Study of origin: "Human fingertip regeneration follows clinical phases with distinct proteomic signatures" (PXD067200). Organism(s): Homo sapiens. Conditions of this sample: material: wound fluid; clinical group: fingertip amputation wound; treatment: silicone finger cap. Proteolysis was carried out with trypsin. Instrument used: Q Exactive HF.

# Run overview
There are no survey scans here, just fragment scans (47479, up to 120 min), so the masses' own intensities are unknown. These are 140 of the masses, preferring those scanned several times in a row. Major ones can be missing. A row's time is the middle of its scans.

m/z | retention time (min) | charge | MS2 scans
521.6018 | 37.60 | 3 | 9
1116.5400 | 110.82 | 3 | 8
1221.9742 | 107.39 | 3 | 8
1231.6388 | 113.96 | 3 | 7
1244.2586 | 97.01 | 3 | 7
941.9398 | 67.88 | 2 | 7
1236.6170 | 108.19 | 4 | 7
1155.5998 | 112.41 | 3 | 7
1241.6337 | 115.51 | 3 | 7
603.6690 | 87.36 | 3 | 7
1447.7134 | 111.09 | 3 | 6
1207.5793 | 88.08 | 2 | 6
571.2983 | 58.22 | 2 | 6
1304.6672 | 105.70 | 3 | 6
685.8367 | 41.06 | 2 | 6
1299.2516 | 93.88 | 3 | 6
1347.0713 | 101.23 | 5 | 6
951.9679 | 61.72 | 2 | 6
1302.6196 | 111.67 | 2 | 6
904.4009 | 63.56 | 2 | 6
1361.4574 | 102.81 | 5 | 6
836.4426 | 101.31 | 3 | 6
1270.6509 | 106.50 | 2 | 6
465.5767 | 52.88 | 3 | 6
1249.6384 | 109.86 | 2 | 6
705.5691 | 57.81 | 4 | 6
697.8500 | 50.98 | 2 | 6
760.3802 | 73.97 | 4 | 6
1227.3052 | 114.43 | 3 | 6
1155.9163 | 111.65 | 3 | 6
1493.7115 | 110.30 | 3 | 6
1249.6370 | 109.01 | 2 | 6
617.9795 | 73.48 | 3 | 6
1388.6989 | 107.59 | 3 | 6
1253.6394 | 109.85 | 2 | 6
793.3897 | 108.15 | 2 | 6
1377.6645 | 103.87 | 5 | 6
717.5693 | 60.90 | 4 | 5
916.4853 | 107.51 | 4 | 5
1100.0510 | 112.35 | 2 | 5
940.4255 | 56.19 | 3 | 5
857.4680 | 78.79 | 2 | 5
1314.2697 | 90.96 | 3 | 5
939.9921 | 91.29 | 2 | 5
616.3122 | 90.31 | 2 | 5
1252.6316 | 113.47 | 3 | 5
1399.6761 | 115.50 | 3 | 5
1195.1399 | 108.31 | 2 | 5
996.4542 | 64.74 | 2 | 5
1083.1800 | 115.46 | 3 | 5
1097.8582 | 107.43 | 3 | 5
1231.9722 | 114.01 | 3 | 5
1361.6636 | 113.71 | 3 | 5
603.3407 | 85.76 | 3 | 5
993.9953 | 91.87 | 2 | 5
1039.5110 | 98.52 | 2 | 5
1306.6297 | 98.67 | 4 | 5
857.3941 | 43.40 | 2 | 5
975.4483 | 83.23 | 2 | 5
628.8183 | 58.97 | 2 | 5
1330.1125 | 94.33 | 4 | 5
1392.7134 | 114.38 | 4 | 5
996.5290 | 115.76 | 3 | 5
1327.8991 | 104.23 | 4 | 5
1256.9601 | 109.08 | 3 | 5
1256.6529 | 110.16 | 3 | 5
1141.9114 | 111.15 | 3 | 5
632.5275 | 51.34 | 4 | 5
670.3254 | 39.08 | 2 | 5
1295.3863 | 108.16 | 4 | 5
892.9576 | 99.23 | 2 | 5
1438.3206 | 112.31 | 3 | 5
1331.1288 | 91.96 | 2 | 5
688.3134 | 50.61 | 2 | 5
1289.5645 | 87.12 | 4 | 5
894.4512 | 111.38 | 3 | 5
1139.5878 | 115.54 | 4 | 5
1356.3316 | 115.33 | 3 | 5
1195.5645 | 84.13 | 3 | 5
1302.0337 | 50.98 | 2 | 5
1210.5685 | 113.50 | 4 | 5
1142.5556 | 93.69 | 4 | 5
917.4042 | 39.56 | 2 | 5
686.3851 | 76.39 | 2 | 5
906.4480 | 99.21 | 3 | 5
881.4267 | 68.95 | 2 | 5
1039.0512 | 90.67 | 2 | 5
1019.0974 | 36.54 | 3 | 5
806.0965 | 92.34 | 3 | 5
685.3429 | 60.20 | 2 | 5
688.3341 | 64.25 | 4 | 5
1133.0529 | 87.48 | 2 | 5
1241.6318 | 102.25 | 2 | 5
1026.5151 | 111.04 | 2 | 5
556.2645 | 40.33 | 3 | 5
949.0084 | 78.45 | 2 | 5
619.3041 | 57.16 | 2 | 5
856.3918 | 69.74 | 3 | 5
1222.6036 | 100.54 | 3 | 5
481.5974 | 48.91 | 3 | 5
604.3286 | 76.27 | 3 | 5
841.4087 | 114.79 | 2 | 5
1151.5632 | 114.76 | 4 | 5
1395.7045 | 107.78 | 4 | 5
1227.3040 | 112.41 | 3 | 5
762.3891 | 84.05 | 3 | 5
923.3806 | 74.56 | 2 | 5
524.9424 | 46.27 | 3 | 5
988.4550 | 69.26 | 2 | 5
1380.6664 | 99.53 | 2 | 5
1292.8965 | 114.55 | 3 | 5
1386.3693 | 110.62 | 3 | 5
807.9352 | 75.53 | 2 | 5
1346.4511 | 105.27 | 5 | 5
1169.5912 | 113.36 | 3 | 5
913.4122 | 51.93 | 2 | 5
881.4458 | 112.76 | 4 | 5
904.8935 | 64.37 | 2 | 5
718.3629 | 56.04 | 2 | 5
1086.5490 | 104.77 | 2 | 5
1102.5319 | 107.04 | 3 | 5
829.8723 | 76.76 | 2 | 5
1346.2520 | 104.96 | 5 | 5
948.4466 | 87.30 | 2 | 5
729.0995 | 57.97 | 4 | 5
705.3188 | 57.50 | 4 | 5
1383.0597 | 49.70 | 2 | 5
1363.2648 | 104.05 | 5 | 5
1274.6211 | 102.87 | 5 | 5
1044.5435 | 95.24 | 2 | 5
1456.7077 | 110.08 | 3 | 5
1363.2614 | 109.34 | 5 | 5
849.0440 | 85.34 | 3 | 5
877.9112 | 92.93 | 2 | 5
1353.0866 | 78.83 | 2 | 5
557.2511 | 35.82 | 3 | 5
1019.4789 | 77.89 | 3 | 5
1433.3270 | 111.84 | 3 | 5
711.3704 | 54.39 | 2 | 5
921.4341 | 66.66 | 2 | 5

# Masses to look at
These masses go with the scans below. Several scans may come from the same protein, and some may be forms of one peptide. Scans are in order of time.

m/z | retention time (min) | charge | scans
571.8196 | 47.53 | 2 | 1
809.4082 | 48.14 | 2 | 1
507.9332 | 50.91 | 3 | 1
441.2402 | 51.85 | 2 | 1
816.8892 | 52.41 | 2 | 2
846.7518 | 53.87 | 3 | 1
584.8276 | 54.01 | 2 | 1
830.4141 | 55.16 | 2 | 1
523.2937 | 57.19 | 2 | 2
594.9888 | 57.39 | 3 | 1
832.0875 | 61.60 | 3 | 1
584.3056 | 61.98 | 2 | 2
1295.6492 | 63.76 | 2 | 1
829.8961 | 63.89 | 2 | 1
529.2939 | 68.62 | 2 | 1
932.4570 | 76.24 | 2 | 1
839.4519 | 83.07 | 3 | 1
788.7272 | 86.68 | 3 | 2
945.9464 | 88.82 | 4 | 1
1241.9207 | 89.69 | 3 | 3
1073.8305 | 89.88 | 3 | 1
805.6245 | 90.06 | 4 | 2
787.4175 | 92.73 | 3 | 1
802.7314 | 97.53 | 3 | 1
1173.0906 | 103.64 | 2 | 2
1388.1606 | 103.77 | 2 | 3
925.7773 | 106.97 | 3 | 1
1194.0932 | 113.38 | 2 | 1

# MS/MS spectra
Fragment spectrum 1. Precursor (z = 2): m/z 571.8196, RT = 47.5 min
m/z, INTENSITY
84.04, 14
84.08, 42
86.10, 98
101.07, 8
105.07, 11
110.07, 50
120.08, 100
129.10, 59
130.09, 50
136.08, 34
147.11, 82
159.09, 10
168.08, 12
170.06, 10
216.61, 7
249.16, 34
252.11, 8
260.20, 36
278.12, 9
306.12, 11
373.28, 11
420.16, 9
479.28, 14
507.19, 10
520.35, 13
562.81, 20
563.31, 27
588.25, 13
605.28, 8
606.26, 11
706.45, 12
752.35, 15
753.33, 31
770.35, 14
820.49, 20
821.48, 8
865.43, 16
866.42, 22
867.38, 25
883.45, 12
Proposed sequence: QGHNSVFLIK, secure
Source protein: Hemopexin (HPX, P02790)
Annotation: immonium Q-NH3 = 84.04, immonium K-NH3 = 84.08, immonium L/I = 86.10, a1 = 101.07, immonium H = 110.07, immonium F = 120.08, y1-H2O = 129.10, y1-NH3 = 130.09, y1 = 147.11, b2-H2O = 168.08, internal HN = 252.11, y2 = 260.20, b3-NH3 = 306.12, y3 = 373.28, b4-NH3 = 420.16, y8^2+ = 479.28, b5-NH3 = 507.19, y4 = 520.35, precursor-H2O^2+ = 562.81, precursor-NH3^2+ = 563.31, b6-H2O = 605.28, b6-NH3 = 606.26, y6 = 706.45, b7-H2O = 752.35, b7-NH3 = 753.33, b7 = 770.35, y7 = 820.49, b8-H2O = 865.43, b8-NH3 = 866.42, b8 = 883.45

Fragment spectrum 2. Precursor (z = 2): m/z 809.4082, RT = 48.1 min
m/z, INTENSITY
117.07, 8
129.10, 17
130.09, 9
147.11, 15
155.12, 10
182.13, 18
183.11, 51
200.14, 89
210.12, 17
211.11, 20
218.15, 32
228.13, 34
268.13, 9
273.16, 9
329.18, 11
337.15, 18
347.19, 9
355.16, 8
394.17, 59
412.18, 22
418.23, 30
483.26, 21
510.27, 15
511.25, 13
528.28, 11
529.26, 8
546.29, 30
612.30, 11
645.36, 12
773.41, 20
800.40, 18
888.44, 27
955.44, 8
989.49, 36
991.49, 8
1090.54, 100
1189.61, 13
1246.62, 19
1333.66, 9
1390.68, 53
Proposed sequence: QVGSGVTTDQVQAEAK, secure
Source protein: Immunoglobulin heavy constant mu (IGHM, P01871) (or a close relative)
Annotation: y1-H2O = 129.10, y1-NH3 = 130.09, y1 = 147.11, a2 = 200.14, b2-H2O = 210.12, b2-NH3 = 211.11, y2 = 218.15, b2 = 228.13, b3-NH3 = 268.13, y3-H2O = 329.18, y3 = 347.19, b4-NH3 = 355.16, b5-NH3 = 412.18, y4 = 418.23, b6-H2O = 510.27, b6-NH3 = 511.25, b6 = 528.28, y5-NH3 = 529.26, y5 = 546.29, b7-NH3 = 612.30, y6 = 645.36, y7 = 773.41, precursor-H2O^2+ = 800.40, y8 = 888.44, b10-H2O = 955.44, y9 = 989.49, y10 = 1090.54, y11 = 1189.61, y12 = 1246.62, y13 = 1333.66, y14 = 1390.68

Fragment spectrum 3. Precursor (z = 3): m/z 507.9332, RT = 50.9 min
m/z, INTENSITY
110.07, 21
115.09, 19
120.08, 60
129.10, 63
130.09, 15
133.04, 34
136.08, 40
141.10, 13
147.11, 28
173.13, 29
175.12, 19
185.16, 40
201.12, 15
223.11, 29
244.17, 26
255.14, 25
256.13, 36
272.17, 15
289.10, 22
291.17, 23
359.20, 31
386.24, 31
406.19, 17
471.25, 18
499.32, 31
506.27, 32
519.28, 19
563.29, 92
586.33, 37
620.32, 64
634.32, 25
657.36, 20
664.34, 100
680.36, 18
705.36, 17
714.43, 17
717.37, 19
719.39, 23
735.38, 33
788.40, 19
Proposed sequence: [Carbamidomethyl]-SKLIC[Carbamidomethyl]QATGFSPR, uncertain / SK[Carbamidomethyl]LIC[Carbamidomethyl]QATGFSPR, outside chance
Same sequence; the site is what is uncertain.
Source protein: Immunoglobulin heavy constant mu (IGHM, P01871) (or a close relative), if the peptide is right
Annotation (first sequence): immonium F = 120.08, immonium C(cam) = 133.04, y1 = 175.12, b2-H2O = 255.14, b2-NH3 = 256.13, y2 = 272.17, internal C[Carbamidomethyl]Q = 289.10, y3 = 359.20, b3 = 386.24, b4 = 499.32, y4 = 506.27, y5 = 563.29, y6 = 664.34, y12-H2O^2+ = 680.36, y7-H2O = 717.37, y7 = 735.38

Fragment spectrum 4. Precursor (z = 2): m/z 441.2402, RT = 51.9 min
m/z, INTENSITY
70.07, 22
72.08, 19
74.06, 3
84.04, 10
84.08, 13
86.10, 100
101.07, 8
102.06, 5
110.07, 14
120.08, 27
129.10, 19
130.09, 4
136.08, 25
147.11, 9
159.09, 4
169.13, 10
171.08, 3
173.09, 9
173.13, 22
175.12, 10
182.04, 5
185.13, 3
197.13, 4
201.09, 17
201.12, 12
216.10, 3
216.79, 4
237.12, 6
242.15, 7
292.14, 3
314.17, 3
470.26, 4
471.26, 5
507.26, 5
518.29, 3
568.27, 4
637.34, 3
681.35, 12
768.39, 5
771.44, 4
Proposed sequence: SLYGLGGSK, outside chance
Source protein: Keratin, type II cytoskeletal 6A (KRT6A, P02538) (or a close relative), if the peptide is right
Annotation: immonium K-NH3 = 84.08, immonium L/I = 86.10, y1-H2O = 129.10, y1-NH3 = 130.09, immonium Y = 136.08, y1 = 147.11, a2 = 173.13, b2 = 201.12, y6 = 518.29, y7 = 681.35

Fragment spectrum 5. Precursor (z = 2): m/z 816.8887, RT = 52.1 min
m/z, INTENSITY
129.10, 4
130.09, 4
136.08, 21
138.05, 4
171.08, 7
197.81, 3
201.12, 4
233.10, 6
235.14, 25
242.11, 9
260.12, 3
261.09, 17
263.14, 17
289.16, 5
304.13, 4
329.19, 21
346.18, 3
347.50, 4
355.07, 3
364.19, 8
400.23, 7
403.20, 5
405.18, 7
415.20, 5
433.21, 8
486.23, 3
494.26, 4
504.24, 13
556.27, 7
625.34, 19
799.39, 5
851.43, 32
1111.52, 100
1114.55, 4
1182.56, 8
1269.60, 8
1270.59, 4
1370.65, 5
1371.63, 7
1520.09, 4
Proposed sequence: YVTSAP[Oxidation]M[Oxidation]PEPQAPGR, favoured
Source protein: Immunoglobulin heavy constant mu (IGHM, P01871) (or a close relative), if the peptide is right
Annotation: immonium Y = 136.08, internal VT = 201.12, internal P[Oxidation]M[Oxidation]-CO = 233.10, a2 = 235.14, internal TSA-H2O = 242.11, internal TSA = 260.12, internal P[Oxidation]M[Oxidation] = 261.09, b2 = 263.14, y3 = 329.19, b3-H2O = 346.18, b3 = 364.19, y4 = 400.23, b4-H2O = 433.21, b5-H2O = 504.24, y10^2+ = 556.27, y6 = 625.34, y8 = 851.43, y10 = 1111.52, y11 = 1182.56, y12 = 1269.60, y13 = 1370.65

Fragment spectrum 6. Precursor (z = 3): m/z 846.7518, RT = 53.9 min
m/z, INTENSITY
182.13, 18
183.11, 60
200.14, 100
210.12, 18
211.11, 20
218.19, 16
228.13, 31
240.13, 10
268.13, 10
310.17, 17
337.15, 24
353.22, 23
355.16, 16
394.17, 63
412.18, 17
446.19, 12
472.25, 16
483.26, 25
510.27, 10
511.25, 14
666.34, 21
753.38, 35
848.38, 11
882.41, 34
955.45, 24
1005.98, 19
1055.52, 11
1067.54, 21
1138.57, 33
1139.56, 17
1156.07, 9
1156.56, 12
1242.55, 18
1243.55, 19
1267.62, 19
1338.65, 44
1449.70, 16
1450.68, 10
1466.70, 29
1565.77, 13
Against scan 2, this peptide measures about 920.43 Da heavier. Shared peaks include that scan's b2. Shifted by that mass: scan 2's y1 to 1067.54 (y9 here), y2 to 1138.57 (y10 here), y3 to 1267.62 (y11 here), y4 to 1338.65 (y12 here), y5 to 1466.70 (y13 here).
Proposed sequence: QVGSGVTTDQVQAEAK[Carbamidomethyl]ESGPTTYK, probable
Source protein: Immunoglobulin heavy constant mu (IGHM, P01871) (or a close relative)
Annotation: a2 = 200.14, b2-H2O = 210.12, b2-NH3 = 211.11, b2 = 228.13, b3-NH3 = 268.13, y2 = 310.17, b4-NH3 = 355.16, b5-NH3 = 412.18, b6-H2O = 510.27, b6-NH3 = 511.25, y6 = 666.34, y7 = 753.38, y8 = 882.41, y17^2+ = 955.45, y18^2+ = 1005.98, y19^2+ = 1055.52, y9 = 1067.54, y10 = 1138.57, y22^2+ = 1156.07, y11 = 1267.62, y12 = 1338.65, y13-NH3 = 1449.70, y13 = 1466.70, y14 = 1565.77

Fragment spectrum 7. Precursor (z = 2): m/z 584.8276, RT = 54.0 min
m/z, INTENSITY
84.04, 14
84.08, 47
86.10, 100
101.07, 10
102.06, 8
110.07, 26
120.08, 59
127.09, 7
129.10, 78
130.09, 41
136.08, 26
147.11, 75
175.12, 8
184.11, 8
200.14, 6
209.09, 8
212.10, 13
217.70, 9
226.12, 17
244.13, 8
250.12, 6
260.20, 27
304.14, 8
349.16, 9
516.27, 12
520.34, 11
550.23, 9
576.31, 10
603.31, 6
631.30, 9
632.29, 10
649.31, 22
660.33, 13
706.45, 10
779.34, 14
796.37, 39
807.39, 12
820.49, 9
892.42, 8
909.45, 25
Relative to scan 1, this peptide measures about 26.02 Da heavier. Shared peaks include scan 1's y1, y2, y4, y6 and y7. Shifted by that mass: scan 1's b7 to 796.37, b8 to 909.45.
Proposed sequence: [Delta:H(2)C(2)]-QGHNSVFLIK, probable
Source protein: Hemopexin (HPX, P02790)
Annotation: immonium Q-NH3 = 84.04, immonium K-NH3 = 84.08, immonium L/I = 86.10, immonium Q = 101.07, immonium H = 110.07, immonium F = 120.08, a1 = 127.09, y1-H2O = 129.10, y1-NH3 = 130.09, y1 = 147.11, a2 = 184.11, b2 = 212.10, y2 = 260.20, b3 = 349.16, y4 = 520.34, b5 = 550.23, precursor-NH3^2+ = 576.31, b6-H2O = 631.30, b6-NH3 = 632.29, b6 = 649.31, y6 = 706.45, b7-NH3 = 779.34, b7 = 796.37, y7 = 820.49, b8-NH3 = 892.42, b8 = 909.45

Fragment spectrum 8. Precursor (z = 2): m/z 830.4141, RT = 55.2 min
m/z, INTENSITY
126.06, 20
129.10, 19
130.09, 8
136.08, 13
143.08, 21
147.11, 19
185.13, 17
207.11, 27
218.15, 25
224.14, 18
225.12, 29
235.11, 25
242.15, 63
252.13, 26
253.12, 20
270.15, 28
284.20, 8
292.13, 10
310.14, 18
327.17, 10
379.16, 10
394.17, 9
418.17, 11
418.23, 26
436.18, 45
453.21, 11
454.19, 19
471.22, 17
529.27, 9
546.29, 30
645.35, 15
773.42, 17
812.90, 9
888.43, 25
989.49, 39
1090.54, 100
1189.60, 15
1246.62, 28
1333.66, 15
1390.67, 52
Proposed sequence: no reliable match

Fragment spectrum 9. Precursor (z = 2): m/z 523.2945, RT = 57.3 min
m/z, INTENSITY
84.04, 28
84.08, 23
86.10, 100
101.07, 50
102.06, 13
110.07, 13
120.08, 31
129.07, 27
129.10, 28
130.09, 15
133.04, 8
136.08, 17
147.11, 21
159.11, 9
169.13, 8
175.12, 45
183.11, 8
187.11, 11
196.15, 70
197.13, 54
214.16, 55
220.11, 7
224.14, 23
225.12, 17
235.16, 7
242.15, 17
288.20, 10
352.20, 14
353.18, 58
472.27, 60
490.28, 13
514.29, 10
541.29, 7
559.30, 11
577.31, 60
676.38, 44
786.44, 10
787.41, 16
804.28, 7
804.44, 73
Proposed sequence: QIQVSW[Oxidation]LR, probable
Source protein: Immunoglobulin heavy constant mu (IGHM, P01871)
Annotation: immonium Q-NH3 = 84.04, immonium L/I = 86.10, a1 = 101.07, internal VS-CO = 159.11, y1 = 175.12, internal VS = 187.11, a2 = 214.16, b2-H2O = 224.14, b2-NH3 = 225.12, b2 = 242.15, y2 = 288.20, b3-H2O = 352.20, b3-NH3 = 353.18, y3-H2O = 472.27, y3 = 490.28, precursor-H2O^2+ = 514.29, y4-H2O = 559.30, y4 = 577.31, y5 = 676.38, y6-NH3 = 787.41, y6 = 804.44

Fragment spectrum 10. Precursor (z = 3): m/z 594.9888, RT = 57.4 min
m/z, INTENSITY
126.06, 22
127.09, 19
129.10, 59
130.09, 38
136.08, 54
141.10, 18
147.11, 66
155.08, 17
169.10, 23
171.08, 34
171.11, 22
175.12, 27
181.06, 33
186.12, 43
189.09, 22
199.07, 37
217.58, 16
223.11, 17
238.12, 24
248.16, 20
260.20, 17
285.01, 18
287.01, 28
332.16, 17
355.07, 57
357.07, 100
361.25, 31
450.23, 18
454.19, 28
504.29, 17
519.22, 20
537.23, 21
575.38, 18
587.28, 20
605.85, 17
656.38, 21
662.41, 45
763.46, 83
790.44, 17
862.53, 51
Proposed sequence: ESGPTTYK[Carbamidomethyl]VTSTLTIK, favoured
Source protein: Immunoglobulin heavy constant mu (IGHM, P01871) (or a close relative), if the peptide is right
Annotation: internal GP-CO = 127.09, y1-H2O = 129.10, y1-NH3 = 130.09, immonium Y = 136.08, y1 = 147.11, internal GP = 155.08, a2 = 189.09, b2-H2O = 199.07, y2 = 260.20, y3 = 361.25, b5-H2O = 454.19, y5 = 575.38, y10^2+ = 605.85, y11^2+ = 656.38, y6 = 662.41, y7 = 763.46, y8 = 862.53

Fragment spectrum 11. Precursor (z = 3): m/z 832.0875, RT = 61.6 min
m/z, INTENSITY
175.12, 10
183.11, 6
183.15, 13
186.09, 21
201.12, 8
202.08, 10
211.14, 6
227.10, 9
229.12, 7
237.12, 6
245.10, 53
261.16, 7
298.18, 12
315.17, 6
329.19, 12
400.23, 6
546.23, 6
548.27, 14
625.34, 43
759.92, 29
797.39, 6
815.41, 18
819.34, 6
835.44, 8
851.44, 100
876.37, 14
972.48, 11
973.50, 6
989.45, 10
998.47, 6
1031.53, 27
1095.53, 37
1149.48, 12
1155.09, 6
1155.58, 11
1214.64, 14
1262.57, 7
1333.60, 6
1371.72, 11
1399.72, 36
Proposed sequence: GQPLSPEK[Carbamidomethyl]YVTSAPMPEPQAPGR, outside chance / GQPLSPEKYVTSAPM[Carbamidomethyl]PEPQAPGR, outside chance / GQPLSPE[Carbamidomethyl]KYVTSAPMPEPQAPGR, outside chance
Same sequence; the site is what is uncertain.
Source protein: Immunoglobulin heavy constant mu (IGHM, P01871), if the peptide is right
Annotation (first sequence): y1 = 175.12, b2 = 186.09, internal PLS = 298.18, y3 = 329.19, y4 = 400.23, y6 = 625.34, y8 = 851.44, y21^2+ = 1155.09, y21^2+ iso1 = 1155.58

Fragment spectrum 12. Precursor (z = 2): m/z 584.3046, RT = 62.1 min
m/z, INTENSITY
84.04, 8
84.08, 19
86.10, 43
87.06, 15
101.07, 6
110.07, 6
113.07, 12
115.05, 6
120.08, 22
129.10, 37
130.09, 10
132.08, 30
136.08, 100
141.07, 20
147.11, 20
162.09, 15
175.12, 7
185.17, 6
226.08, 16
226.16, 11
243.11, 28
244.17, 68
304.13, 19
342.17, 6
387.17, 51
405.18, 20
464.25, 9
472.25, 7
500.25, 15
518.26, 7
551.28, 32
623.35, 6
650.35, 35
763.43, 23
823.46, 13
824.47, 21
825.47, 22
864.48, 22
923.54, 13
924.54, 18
Proposed sequence: [Delta:H(2)C(2)]-GGYTLVSGYPK, probable
Source protein: Hemopexin (HPX, P02790)
Annotation: b1 = 84.04, immonium K-NH3 = 84.08, immonium L/I = 86.10, a2 = 113.07, y1-H2O = 129.10, y1-NH3 = 130.09, immonium Y = 136.08, b2 = 141.07, y1 = 147.11, y2-H2O = 226.16, y2 = 244.17, b3 = 304.13, b4-H2O = 387.17, b4 = 405.18, y4 = 464.25, b5-H2O = 500.25, b5 = 518.26, y5 = 551.28, y6 = 650.35, y7 = 763.43, y8 = 864.48

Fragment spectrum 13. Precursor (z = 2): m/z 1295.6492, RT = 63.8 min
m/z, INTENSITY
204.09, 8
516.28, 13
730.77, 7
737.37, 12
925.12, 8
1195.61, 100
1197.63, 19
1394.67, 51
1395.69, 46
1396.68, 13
Proposed sequence: HNEEANKKLMEALEPPLEEQQI, uncertain
Source protein: Chromosome alignment-maintaining phosphoprotein 1 (CHAMP1, Q96JM3), if the peptide is right
Annotation: b10 = 1195.61, b12 = 1395.69

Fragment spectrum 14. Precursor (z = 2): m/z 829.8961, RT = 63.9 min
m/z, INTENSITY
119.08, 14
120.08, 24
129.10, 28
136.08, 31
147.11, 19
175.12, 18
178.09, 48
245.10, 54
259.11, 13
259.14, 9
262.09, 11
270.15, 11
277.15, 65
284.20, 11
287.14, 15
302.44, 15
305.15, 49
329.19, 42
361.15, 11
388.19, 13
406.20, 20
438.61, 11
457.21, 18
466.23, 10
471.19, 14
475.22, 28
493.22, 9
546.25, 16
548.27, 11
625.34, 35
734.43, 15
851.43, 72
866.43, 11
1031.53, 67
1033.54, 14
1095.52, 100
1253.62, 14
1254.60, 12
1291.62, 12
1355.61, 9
Proposed sequence: [Acetyl]-YVTSAPM[Oxidation]PEPQAPGR, probable
Source protein: Immunoglobulin heavy constant mu (IGHM, P01871) (or a close relative)
Annotation: immonium Y = 136.08, y1 = 175.12, a1 = 178.09, internal PM[Oxidation] = 245.10, a2 = 277.15, b2-H2O = 287.14, b2 = 305.15, y3 = 329.19, b3-H2O = 388.19, b3 = 406.20, internal PM[Oxidation]PE = 471.19, b4-H2O = 475.22, b4 = 493.22, b5-H2O = 546.25, y10^2+ = 548.27, y6 = 625.34, y8 = 851.43, y10-CH4SO = 1031.53, y10 = 1095.52, y12 = 1253.62

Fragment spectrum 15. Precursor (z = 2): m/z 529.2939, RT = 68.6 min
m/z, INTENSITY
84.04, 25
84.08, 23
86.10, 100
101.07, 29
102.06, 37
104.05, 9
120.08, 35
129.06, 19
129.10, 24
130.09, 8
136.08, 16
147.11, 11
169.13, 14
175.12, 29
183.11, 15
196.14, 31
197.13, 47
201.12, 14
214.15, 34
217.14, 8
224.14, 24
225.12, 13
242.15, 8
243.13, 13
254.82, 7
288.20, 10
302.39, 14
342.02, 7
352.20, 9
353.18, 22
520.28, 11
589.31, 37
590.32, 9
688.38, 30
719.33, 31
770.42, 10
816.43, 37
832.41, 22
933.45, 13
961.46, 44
Compared with scan 9, the neutral mass is about 12.00 Da heavier. The peaks in common include scan 9's b2, y1 and y2. Moved by the same mass: that scan's y4 to 589.31, y5 to 688.38, y6 to 816.43.
Proposed sequence: QIQVS[Formyl]WLR, probable
Source protein: Immunoglobulin heavy constant mu (IGHM, P01871)
Annotation: immonium Q-NH3 = 84.04, immonium L/I = 86.10, a1 = 101.07, y1 = 175.12, a2 = 214.15, b2-H2O = 224.14, b2-NH3 = 225.12, b2 = 242.15, y2 = 288.20, b3-H2O = 352.20, b3-NH3 = 353.18, precursor-H2O^2+ = 520.28, y4 = 589.31, y5 = 688.38, y6 = 816.43

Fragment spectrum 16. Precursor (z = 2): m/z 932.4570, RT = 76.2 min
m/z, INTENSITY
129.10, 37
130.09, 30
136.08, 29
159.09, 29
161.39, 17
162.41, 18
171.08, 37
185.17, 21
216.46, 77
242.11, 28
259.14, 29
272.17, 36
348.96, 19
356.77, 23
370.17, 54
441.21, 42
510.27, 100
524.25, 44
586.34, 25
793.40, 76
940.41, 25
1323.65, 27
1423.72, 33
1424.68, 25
Proposed sequence: [Delta:H(2)C(2)]-SGAQATWTELPWPHEK, uncertain
Source protein: Hemopexin (HPX, P02790), if the peptide is right
Annotation: y1-H2O = 129.10, y1-NH3 = 130.09, immonium W = 159.09, b2 = 171.08, b3 = 242.11, b4 = 370.17, b5 = 441.21, y4 = 510.27, b6-H2O = 524.25, y6 = 793.40, b9-H2O = 940.41

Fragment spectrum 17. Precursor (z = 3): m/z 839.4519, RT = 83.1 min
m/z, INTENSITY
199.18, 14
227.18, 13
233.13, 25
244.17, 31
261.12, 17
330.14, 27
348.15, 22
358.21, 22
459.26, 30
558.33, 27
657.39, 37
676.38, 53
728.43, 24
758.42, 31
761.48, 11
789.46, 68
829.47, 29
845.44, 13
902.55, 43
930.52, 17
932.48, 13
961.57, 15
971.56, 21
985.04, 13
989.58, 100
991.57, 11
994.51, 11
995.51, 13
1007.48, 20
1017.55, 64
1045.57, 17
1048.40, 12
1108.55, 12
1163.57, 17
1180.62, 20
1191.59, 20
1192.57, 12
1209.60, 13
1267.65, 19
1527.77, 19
Proposed sequence: RYTIAALLSPYSYSTTAVVTNPK, secure
Source protein: Transthyretin (TTR, P02766)
Annotation: internal LL-CO = 199.18, internal LL = 227.18, internal PY-CO = 233.13, y2 = 244.17, internal PY = 261.12, internal SPY-H2O = 330.14, internal SPY = 348.15, y3 = 358.21, y4 = 459.26, y5 = 558.33, y6 = 657.39, b6 = 676.38, y7 = 728.43, b7 = 789.46, y8 = 829.47, b8 = 902.55, y9 = 930.52, b9-H2O = 971.56, b9 = 989.58, y10 = 1017.55, y11 = 1180.62, y12 = 1267.65, y14 = 1527.77

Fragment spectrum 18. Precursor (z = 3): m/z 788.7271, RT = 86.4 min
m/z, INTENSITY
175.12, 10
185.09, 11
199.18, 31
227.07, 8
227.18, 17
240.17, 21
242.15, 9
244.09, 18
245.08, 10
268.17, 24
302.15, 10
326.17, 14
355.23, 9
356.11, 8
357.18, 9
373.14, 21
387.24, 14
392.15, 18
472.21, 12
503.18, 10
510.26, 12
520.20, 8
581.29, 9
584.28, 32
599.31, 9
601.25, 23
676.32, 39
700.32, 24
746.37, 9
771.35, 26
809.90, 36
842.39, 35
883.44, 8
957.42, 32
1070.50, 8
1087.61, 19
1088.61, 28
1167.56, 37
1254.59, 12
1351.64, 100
Proposed sequence: LLQDEFPGIPSPLDAAVEC[Carbamidomethyl]HR, secure
Source protein: Hemopexin (HPX, P02790)
Annotation: y1 = 175.12, internal PS = 185.09, a2 = 199.18, internal DE-H2O = 227.07, b2 = 227.18, internal LQ = 242.15, internal QD = 244.09, internal DE = 245.08, internal PGI = 268.17, internal FPG = 302.15, internal PLD = 326.17, b3 = 355.23, internal LQD = 357.18, internal QDE = 373.14, internal DEF = 392.15, y3 = 472.21, internal PSPLD = 510.26, internal QDEF = 520.20, b5-H2O = 581.29, y10^2+ = 584.28, b5 = 599.31, y4 = 601.25, y12^2+ = 676.32, y5 = 700.32, b6 = 746.37, y6 = 771.35, y15^2+ = 809.90, y7 = 842.39, y16^2+ = 883.44, y8 = 957.42, y9 = 1070.50, y10 = 1167.56, y11 = 1254.59, y12 = 1351.64

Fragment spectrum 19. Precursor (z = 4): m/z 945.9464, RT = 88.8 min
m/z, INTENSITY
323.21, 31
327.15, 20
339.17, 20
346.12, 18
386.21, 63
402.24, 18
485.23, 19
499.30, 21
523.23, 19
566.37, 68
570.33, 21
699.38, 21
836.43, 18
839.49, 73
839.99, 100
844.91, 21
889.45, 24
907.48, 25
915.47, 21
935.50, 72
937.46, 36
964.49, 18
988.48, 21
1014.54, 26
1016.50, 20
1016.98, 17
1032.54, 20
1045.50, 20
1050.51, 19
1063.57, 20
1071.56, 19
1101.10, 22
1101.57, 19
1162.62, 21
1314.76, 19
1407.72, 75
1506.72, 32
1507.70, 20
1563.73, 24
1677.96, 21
Proposed sequence: none found

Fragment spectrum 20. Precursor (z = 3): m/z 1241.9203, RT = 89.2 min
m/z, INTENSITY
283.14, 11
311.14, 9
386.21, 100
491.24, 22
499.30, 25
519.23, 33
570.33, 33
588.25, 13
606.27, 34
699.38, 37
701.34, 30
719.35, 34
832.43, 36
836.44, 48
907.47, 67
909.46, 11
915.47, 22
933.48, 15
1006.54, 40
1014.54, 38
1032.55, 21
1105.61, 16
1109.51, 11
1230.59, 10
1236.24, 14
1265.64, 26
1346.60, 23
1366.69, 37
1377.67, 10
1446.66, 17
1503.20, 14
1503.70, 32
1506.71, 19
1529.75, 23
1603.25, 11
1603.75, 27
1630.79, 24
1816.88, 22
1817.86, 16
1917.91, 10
Proposed sequence: YFAHSILTVSEEEWNTGETYTC[Carbamidomethyl]VVAHEALPNR, secure
Source protein: Immunoglobulin heavy constant mu (IGHM, P01871)
Annotation: a2 = 283.14, b2 = 311.14, y3 = 386.21, a4 = 491.24, y4 = 499.30, b4 = 519.23, y5 = 570.33, b5-H2O = 588.25, b5 = 606.27, y6 = 699.38, b6-H2O = 701.34, b6 = 719.35, b7 = 832.43, y7 = 836.44, y8 = 907.47, b8-H2O = 915.47, b8 = 933.48, y9 = 1006.54, b9-H2O = 1014.54, b9 = 1032.55, y10 = 1105.61, y19^2+ = 1109.51, precursor-NH3^3+ = 1236.24, y11 = 1265.64, y23^2+ = 1346.60, y12 = 1366.69, b12 = 1377.67, y25^2+ = 1446.66, y26^2+ = 1503.20, y26^2+ iso1 = 1503.70, b13 = 1506.71, y13 = 1529.75, y28^2+ = 1603.25, y28^2+ iso1 = 1603.75, y14 = 1630.79, y16 = 1816.88, y17 = 1917.91

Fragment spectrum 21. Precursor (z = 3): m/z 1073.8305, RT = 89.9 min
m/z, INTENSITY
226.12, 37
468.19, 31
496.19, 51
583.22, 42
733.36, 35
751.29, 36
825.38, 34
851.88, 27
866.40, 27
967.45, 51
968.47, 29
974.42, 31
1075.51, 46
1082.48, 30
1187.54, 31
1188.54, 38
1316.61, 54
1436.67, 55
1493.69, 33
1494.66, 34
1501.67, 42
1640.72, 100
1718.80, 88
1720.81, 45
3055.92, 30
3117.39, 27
Proposed sequence: DGWHSWPIAHQWPQGPSAVDAAFSWEEK, probable
Source protein: Hemopexin (HPX, P02790)
Annotation: internal PQ = 226.12, a4 = 468.19, b4 = 496.19, b5 = 583.22, b6-H2O = 751.29, y6 = 825.38, y8 = 967.45, y9 = 1082.48, b10 = 1187.54, y13 = 1436.67, y14 = 1493.69, b12 = 1501.67, y16 = 1718.80

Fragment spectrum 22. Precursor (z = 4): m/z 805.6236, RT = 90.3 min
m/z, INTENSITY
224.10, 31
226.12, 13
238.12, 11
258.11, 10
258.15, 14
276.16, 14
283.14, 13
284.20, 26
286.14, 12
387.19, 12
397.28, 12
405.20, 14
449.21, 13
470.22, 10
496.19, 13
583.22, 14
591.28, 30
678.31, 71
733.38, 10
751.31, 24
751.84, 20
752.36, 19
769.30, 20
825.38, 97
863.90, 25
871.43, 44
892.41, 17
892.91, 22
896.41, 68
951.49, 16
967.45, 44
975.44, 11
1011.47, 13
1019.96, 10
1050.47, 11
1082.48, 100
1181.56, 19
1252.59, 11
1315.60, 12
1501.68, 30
Same neutral mass as scan 21, at another charge and at about the same time. The peaks in common include scan 21's b4, b5, b12, y6, y8 and y9.
Proposed sequence: DGWHSWPIAHQWPQGPSAVDAAFSWEEK, secure
Source protein: Hemopexin (HPX, P02790)
Annotation: internal PQ = 226.12, internal DAA = 258.11, y2-H2O = 258.15, y2 = 276.16, internal PQG = 283.14, internal AVD = 286.14, y3-H2O = 387.19, y3 = 405.20, internal PSAVD = 470.22, b4 = 496.19, b5 = 583.22, y4 = 591.28, y5 = 678.31, internal PIAHQW = 733.38, b6 = 769.30, y6 = 825.38, b14^2+ = 863.90, b15^2+ = 892.41, b15^2+ iso1 = 892.91, y7 = 896.41, y8 = 967.45, b17-H2O^2+ = 975.44, b18-NH3^2+ = 1011.47, b18^2+ = 1019.96, b9 = 1050.47, y9 = 1082.48, y10 = 1181.56, y11 = 1252.59, b11 = 1315.60, b12 = 1501.68

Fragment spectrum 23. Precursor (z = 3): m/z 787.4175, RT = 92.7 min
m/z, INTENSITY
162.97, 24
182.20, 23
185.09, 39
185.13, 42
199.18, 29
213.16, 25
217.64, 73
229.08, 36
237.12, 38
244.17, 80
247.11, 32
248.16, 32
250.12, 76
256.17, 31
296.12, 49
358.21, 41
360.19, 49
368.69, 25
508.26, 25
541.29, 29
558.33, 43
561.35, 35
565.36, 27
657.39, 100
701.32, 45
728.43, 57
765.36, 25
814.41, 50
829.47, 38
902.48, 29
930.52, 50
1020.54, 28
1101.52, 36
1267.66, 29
Against scan 17, the neutral mass is about 156.10 Da lighter. Shared peaks include that scan's y2, y3, y5, y6, y7, y8 and y12.
Proposed sequence: YTIAALLSPYSYSTTAVVTNPK, probable
Source protein: Transthyretin (TTR, P02766)
Annotation: a2 = 237.12, y2 = 244.17, b2-H2O = 247.11, internal IAA = 256.17, y3 = 358.21, b3-H2O = 360.19, y5 = 558.33, y6 = 657.39, y7 = 728.43, y8 = 829.47, b9 = 930.52, y12 = 1267.66

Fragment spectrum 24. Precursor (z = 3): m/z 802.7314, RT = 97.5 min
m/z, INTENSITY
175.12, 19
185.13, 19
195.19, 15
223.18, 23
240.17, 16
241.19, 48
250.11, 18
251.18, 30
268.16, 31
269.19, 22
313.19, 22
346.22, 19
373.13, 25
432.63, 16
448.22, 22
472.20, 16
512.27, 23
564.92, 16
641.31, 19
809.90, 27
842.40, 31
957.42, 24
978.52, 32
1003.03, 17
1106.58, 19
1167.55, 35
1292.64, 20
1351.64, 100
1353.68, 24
Proposed sequence: [Acetyl]-LLQDEFPGIPSPLDAAVEC[Carbamidomethyl]HR, uncertain
Source protein: Hemopexin (HPX, P02790), if the peptide is right
Annotation: y1 = 175.12, a2 = 241.19, b2-H2O = 251.18, internal PGI = 268.16, b2 = 269.19, internal QDE = 373.13, b4 = 512.27, b5 = 641.31, y15^2+ = 809.90, y7 = 842.40, y8 = 957.42, y10 = 1167.55, y12 = 1351.64

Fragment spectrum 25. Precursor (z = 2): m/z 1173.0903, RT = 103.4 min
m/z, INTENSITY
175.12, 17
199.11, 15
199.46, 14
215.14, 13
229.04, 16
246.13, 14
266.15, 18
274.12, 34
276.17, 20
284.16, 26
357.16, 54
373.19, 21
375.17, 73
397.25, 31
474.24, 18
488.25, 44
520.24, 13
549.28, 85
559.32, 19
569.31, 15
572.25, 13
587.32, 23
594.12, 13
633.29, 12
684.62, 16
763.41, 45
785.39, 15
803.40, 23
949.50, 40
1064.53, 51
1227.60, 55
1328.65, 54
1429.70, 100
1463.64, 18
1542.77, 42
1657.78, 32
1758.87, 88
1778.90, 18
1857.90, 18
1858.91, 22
Proposed sequence: LTC[Carbamidomethyl]LVTDLTTYDSVTISWTR, secure
Source protein: Immunoglobulin heavy constant mu (IGHM, P01871) (or a close relative)
Annotation: y1 = 175.12, b2 = 215.14, internal C[Carbamidomethyl]L-CO = 246.13, internal C[Carbamidomethyl]L = 274.12, y2 = 276.17, b3-H2O = 357.16, internal C[Carbamidomethyl]LV = 373.19, b3 = 375.17, internal TC[Carbamidomethyl]LV = 474.24, b4 = 488.25, y4 = 549.28, a5 = 559.32, b5-H2O = 569.31, b5 = 587.32, y6 = 763.41, b7-H2O = 785.39, b7 = 803.40, y8 = 949.50, y9 = 1064.53, y10 = 1227.60, y11 = 1328.65, y12 = 1429.70, y13 = 1542.77, y14 = 1657.78, y15 = 1758.87, b16-H2O = 1778.90, y16 = 1857.90, y16 iso1 = 1858.91

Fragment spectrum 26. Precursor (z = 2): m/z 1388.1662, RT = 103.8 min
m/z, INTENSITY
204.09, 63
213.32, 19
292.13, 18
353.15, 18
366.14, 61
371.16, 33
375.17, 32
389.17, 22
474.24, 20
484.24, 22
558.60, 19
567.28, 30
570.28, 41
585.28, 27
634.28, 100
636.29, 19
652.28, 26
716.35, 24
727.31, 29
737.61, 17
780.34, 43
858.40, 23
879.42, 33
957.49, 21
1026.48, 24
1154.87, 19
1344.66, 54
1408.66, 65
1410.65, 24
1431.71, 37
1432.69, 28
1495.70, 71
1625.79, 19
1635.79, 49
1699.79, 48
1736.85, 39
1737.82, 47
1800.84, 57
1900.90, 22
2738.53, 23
Proposed sequence: ESATITC[Carbamidomethyl]LVTGFSPADVFVQW[Oxidation]M[Oxidation]QR, outside chance
Source protein: Immunoglobulin heavy constant mu (IGHM, P01871) (or a close relative), if the peptide is right
Annotation: b4-H2O = 371.16, internal ITC[Carbamidomethyl] = 375.17, b4 = 389.17, internal TC[Carbamidomethyl]LV = 474.24, b5-H2O = 484.24, b6-H2O = 585.28, y4-H2O = 634.28, y4 = 652.28, y5-CH4SO = 716.35, y5 = 780.34, b8-H2O = 858.40, y6 = 879.42, b9-H2O = 957.49, y7 = 1026.48, y11-CH4SO = 1344.66, y11 = 1408.66, y12 = 1495.70, y14-CH4SO = 1635.79, y14 = 1699.79, y15-CH4SO = 1736.85, y15 = 1800.84

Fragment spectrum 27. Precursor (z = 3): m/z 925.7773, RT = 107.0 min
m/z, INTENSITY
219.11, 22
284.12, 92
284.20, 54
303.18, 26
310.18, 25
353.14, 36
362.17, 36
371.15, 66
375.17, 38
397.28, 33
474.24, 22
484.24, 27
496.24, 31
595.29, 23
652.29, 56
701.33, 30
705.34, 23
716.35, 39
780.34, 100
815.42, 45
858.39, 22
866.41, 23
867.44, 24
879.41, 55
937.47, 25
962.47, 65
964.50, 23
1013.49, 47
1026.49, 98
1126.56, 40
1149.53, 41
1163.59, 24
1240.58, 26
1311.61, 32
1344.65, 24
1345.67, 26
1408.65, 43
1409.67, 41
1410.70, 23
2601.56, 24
Proposed sequence: ESATITC[Carbamidomethyl]LVTGFSPADVFVQW[Oxidation]M[Oxidation]QR, uncertain
Source protein: Immunoglobulin heavy constant mu (IGHM, P01871) (or a close relative), if the peptide is right
Annotation: internal PAD = 284.12, y2 = 303.18, internal DVF = 362.17, b4-H2O = 371.15, internal ITC[Carbamidomethyl] = 375.17, b5-H2O = 484.24, y4 = 652.29, y5-CH4SO = 716.35, y5 = 780.34, y6-CH4SO = 815.42, b8-H2O = 858.39, y6 = 879.41, y7 = 1026.49, y9 = 1240.58, y10 = 1311.61, y11 = 1408.65

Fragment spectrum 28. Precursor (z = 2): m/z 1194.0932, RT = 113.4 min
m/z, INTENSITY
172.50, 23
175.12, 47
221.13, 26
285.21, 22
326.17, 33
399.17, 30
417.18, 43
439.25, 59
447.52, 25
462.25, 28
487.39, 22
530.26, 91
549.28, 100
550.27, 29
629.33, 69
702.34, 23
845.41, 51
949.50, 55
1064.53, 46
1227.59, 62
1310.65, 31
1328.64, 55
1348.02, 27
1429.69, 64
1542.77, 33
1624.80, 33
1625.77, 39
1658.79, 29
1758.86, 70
Compared with scan 25, this peptide measures about 42.01 Da heavier. Shared peaks include that scan's y4, y8, y9, y10, y11, y12, y13 and y15. Shifted by that mass: scan 25's b3 to 417.18, b4 to 530.26, b5 to 629.33, b7 to 845.41.
Proposed sequence: [Acetyl]-LTC[Carbamidomethyl]LVTDLTTYDSVTISWTR, probable
Source protein: Immunoglobulin heavy constant mu (IGHM, P01871) (or a close relative)
Annotation: y1 = 175.12, b3-H2O = 399.17, b3 = 417.18, y3 = 462.25, b4 = 530.26, y4 = 549.28, b5 = 629.33, b7 = 845.41, y8 = 949.50, y9 = 1064.53, y10 = 1227.59, y11-H2O = 1310.65, y11 = 1328.64, y12 = 1429.69, y13 = 1542.77, b14 = 1624.80, y15 = 1758.86

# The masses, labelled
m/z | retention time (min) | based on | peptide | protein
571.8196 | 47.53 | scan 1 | QGHNSVFLIK | HPX
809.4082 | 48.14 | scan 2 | QVGSGVTTDQVQAEAK | IGHM (or a close relative)
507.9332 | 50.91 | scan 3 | [Carbamidomethyl]-SKLIC[Carbamidomethyl]QATGFSPR (uncertain) | IGHM (or a close relative), if the peptide is right
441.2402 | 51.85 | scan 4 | SLYGLGGSK (only a guess) | KRT6A (or a close relative), if the peptide is right
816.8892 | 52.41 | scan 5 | YVTSAP[Oxidation]M[Oxidation]PEPQAPGR (uncertain) | IGHM (or a close relative), if the peptide is right
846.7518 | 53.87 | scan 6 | QVGSGVTTDQVQAEAK[Carbamidomethyl]ESGPTTYK | IGHM (or a close relative)
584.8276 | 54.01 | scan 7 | [Delta:H(2)C(2)]-QGHNSVFLIK | HPX
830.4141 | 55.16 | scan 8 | unknown | -
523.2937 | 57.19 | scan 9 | QIQVSW[Oxidation]LR | IGHM
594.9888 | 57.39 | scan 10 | ESGPTTYK[Carbamidomethyl]VTSTLTIK (uncertain) | IGHM (or a close relative), if the peptide is right
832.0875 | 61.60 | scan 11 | GQPLSPEK[Carbamidomethyl]YVTSAPMPEPQAPGR (only a guess) | IGHM, if the peptide is right
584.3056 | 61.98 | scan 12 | [Delta:H(2)C(2)]-GGYTLVSGYPK | HPX
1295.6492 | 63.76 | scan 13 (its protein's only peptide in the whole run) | HNEEANKKLMEALEPPLEEQQI (uncertain) | CHAMP1, if the peptide is right (rests on one peptide)
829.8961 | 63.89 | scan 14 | [Acetyl]-YVTSAPM[Oxidation]PEPQAPGR | IGHM (or a close relative)
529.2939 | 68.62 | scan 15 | QIQVS[Formyl]WLR | IGHM
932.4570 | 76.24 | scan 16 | [Delta:H(2)C(2)]-SGAQATWTELPWPHEK (only a guess) | HPX, if the peptide is right
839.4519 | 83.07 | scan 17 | RYTIAALLSPYSYSTTAVVTNPK | TTR
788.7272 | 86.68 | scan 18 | LLQDEFPGIPSPLDAAVEC[Carbamidomethyl]HR | HPX
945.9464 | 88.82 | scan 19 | unknown | -
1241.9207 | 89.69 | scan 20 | YFAHSILTVSEEEWNTGETYTC[Carbamidomethyl]VVAHEALPNR | IGHM
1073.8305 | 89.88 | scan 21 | DGWHSWPIAHQWPQGPSAVDAAFSWEEK | HPX
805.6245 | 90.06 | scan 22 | DGWHSWPIAHQWPQGPSAVDAAFSWEEK | HPX
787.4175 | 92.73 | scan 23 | YTIAALLSPYSYSTTAVVTNPK | TTR
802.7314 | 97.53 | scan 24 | [Acetyl]-LLQDEFPGIPSPLDAAVEC[Carbamidomethyl]HR (only a guess) | HPX, if the peptide is right
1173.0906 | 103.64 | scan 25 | LTC[Carbamidomethyl]LVTDLTTYDSVTISWTR | IGHM (or a close relative)
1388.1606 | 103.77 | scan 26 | ESATITC[Carbamidomethyl]LVTGFSPADVFVQW[Oxidation]M[Oxidation]QR (only a guess) | IGHM (or a close relative), if the peptide is right
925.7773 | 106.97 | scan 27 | ESATITC[Carbamidomethyl]LVTGFSPADVFVQW[Oxidation]M[Oxidation]QR (only a guess) | IGHM (or a close relative), if the peptide is right
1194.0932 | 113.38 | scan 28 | [Acetyl]-LTC[Carbamidomethyl]LVTDLTTYDSVTISWTR | IGHM (or a close relative)

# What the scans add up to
- Scans 1, 7, 12, 18, 21 and 22: 4 peptides of Hemopexin (HPX, P02790). These scans cover residues 103-112, 131-151, 290-317 and 333-343 of its 462 residues. Scans 16 and 24 may belong here too.
- Scans 2, 6, 9, 14, 15, 20, 25 and 28: 6 peptides of Immunoglobulin heavy constant mu (IGHM, P01871). These scans cover residues 143-150, 154-177, 242-261 and 377-423 of its 474 residues. 4 of the peptides could also come from a close relative. Scans 3, 5, 10, 11, 26 and 27 may belong here too.
- Scans 17 and 23: 2 peptides of Transthyretin (TTR, P02766). These scans cover residues 124-146 of its 147 residues.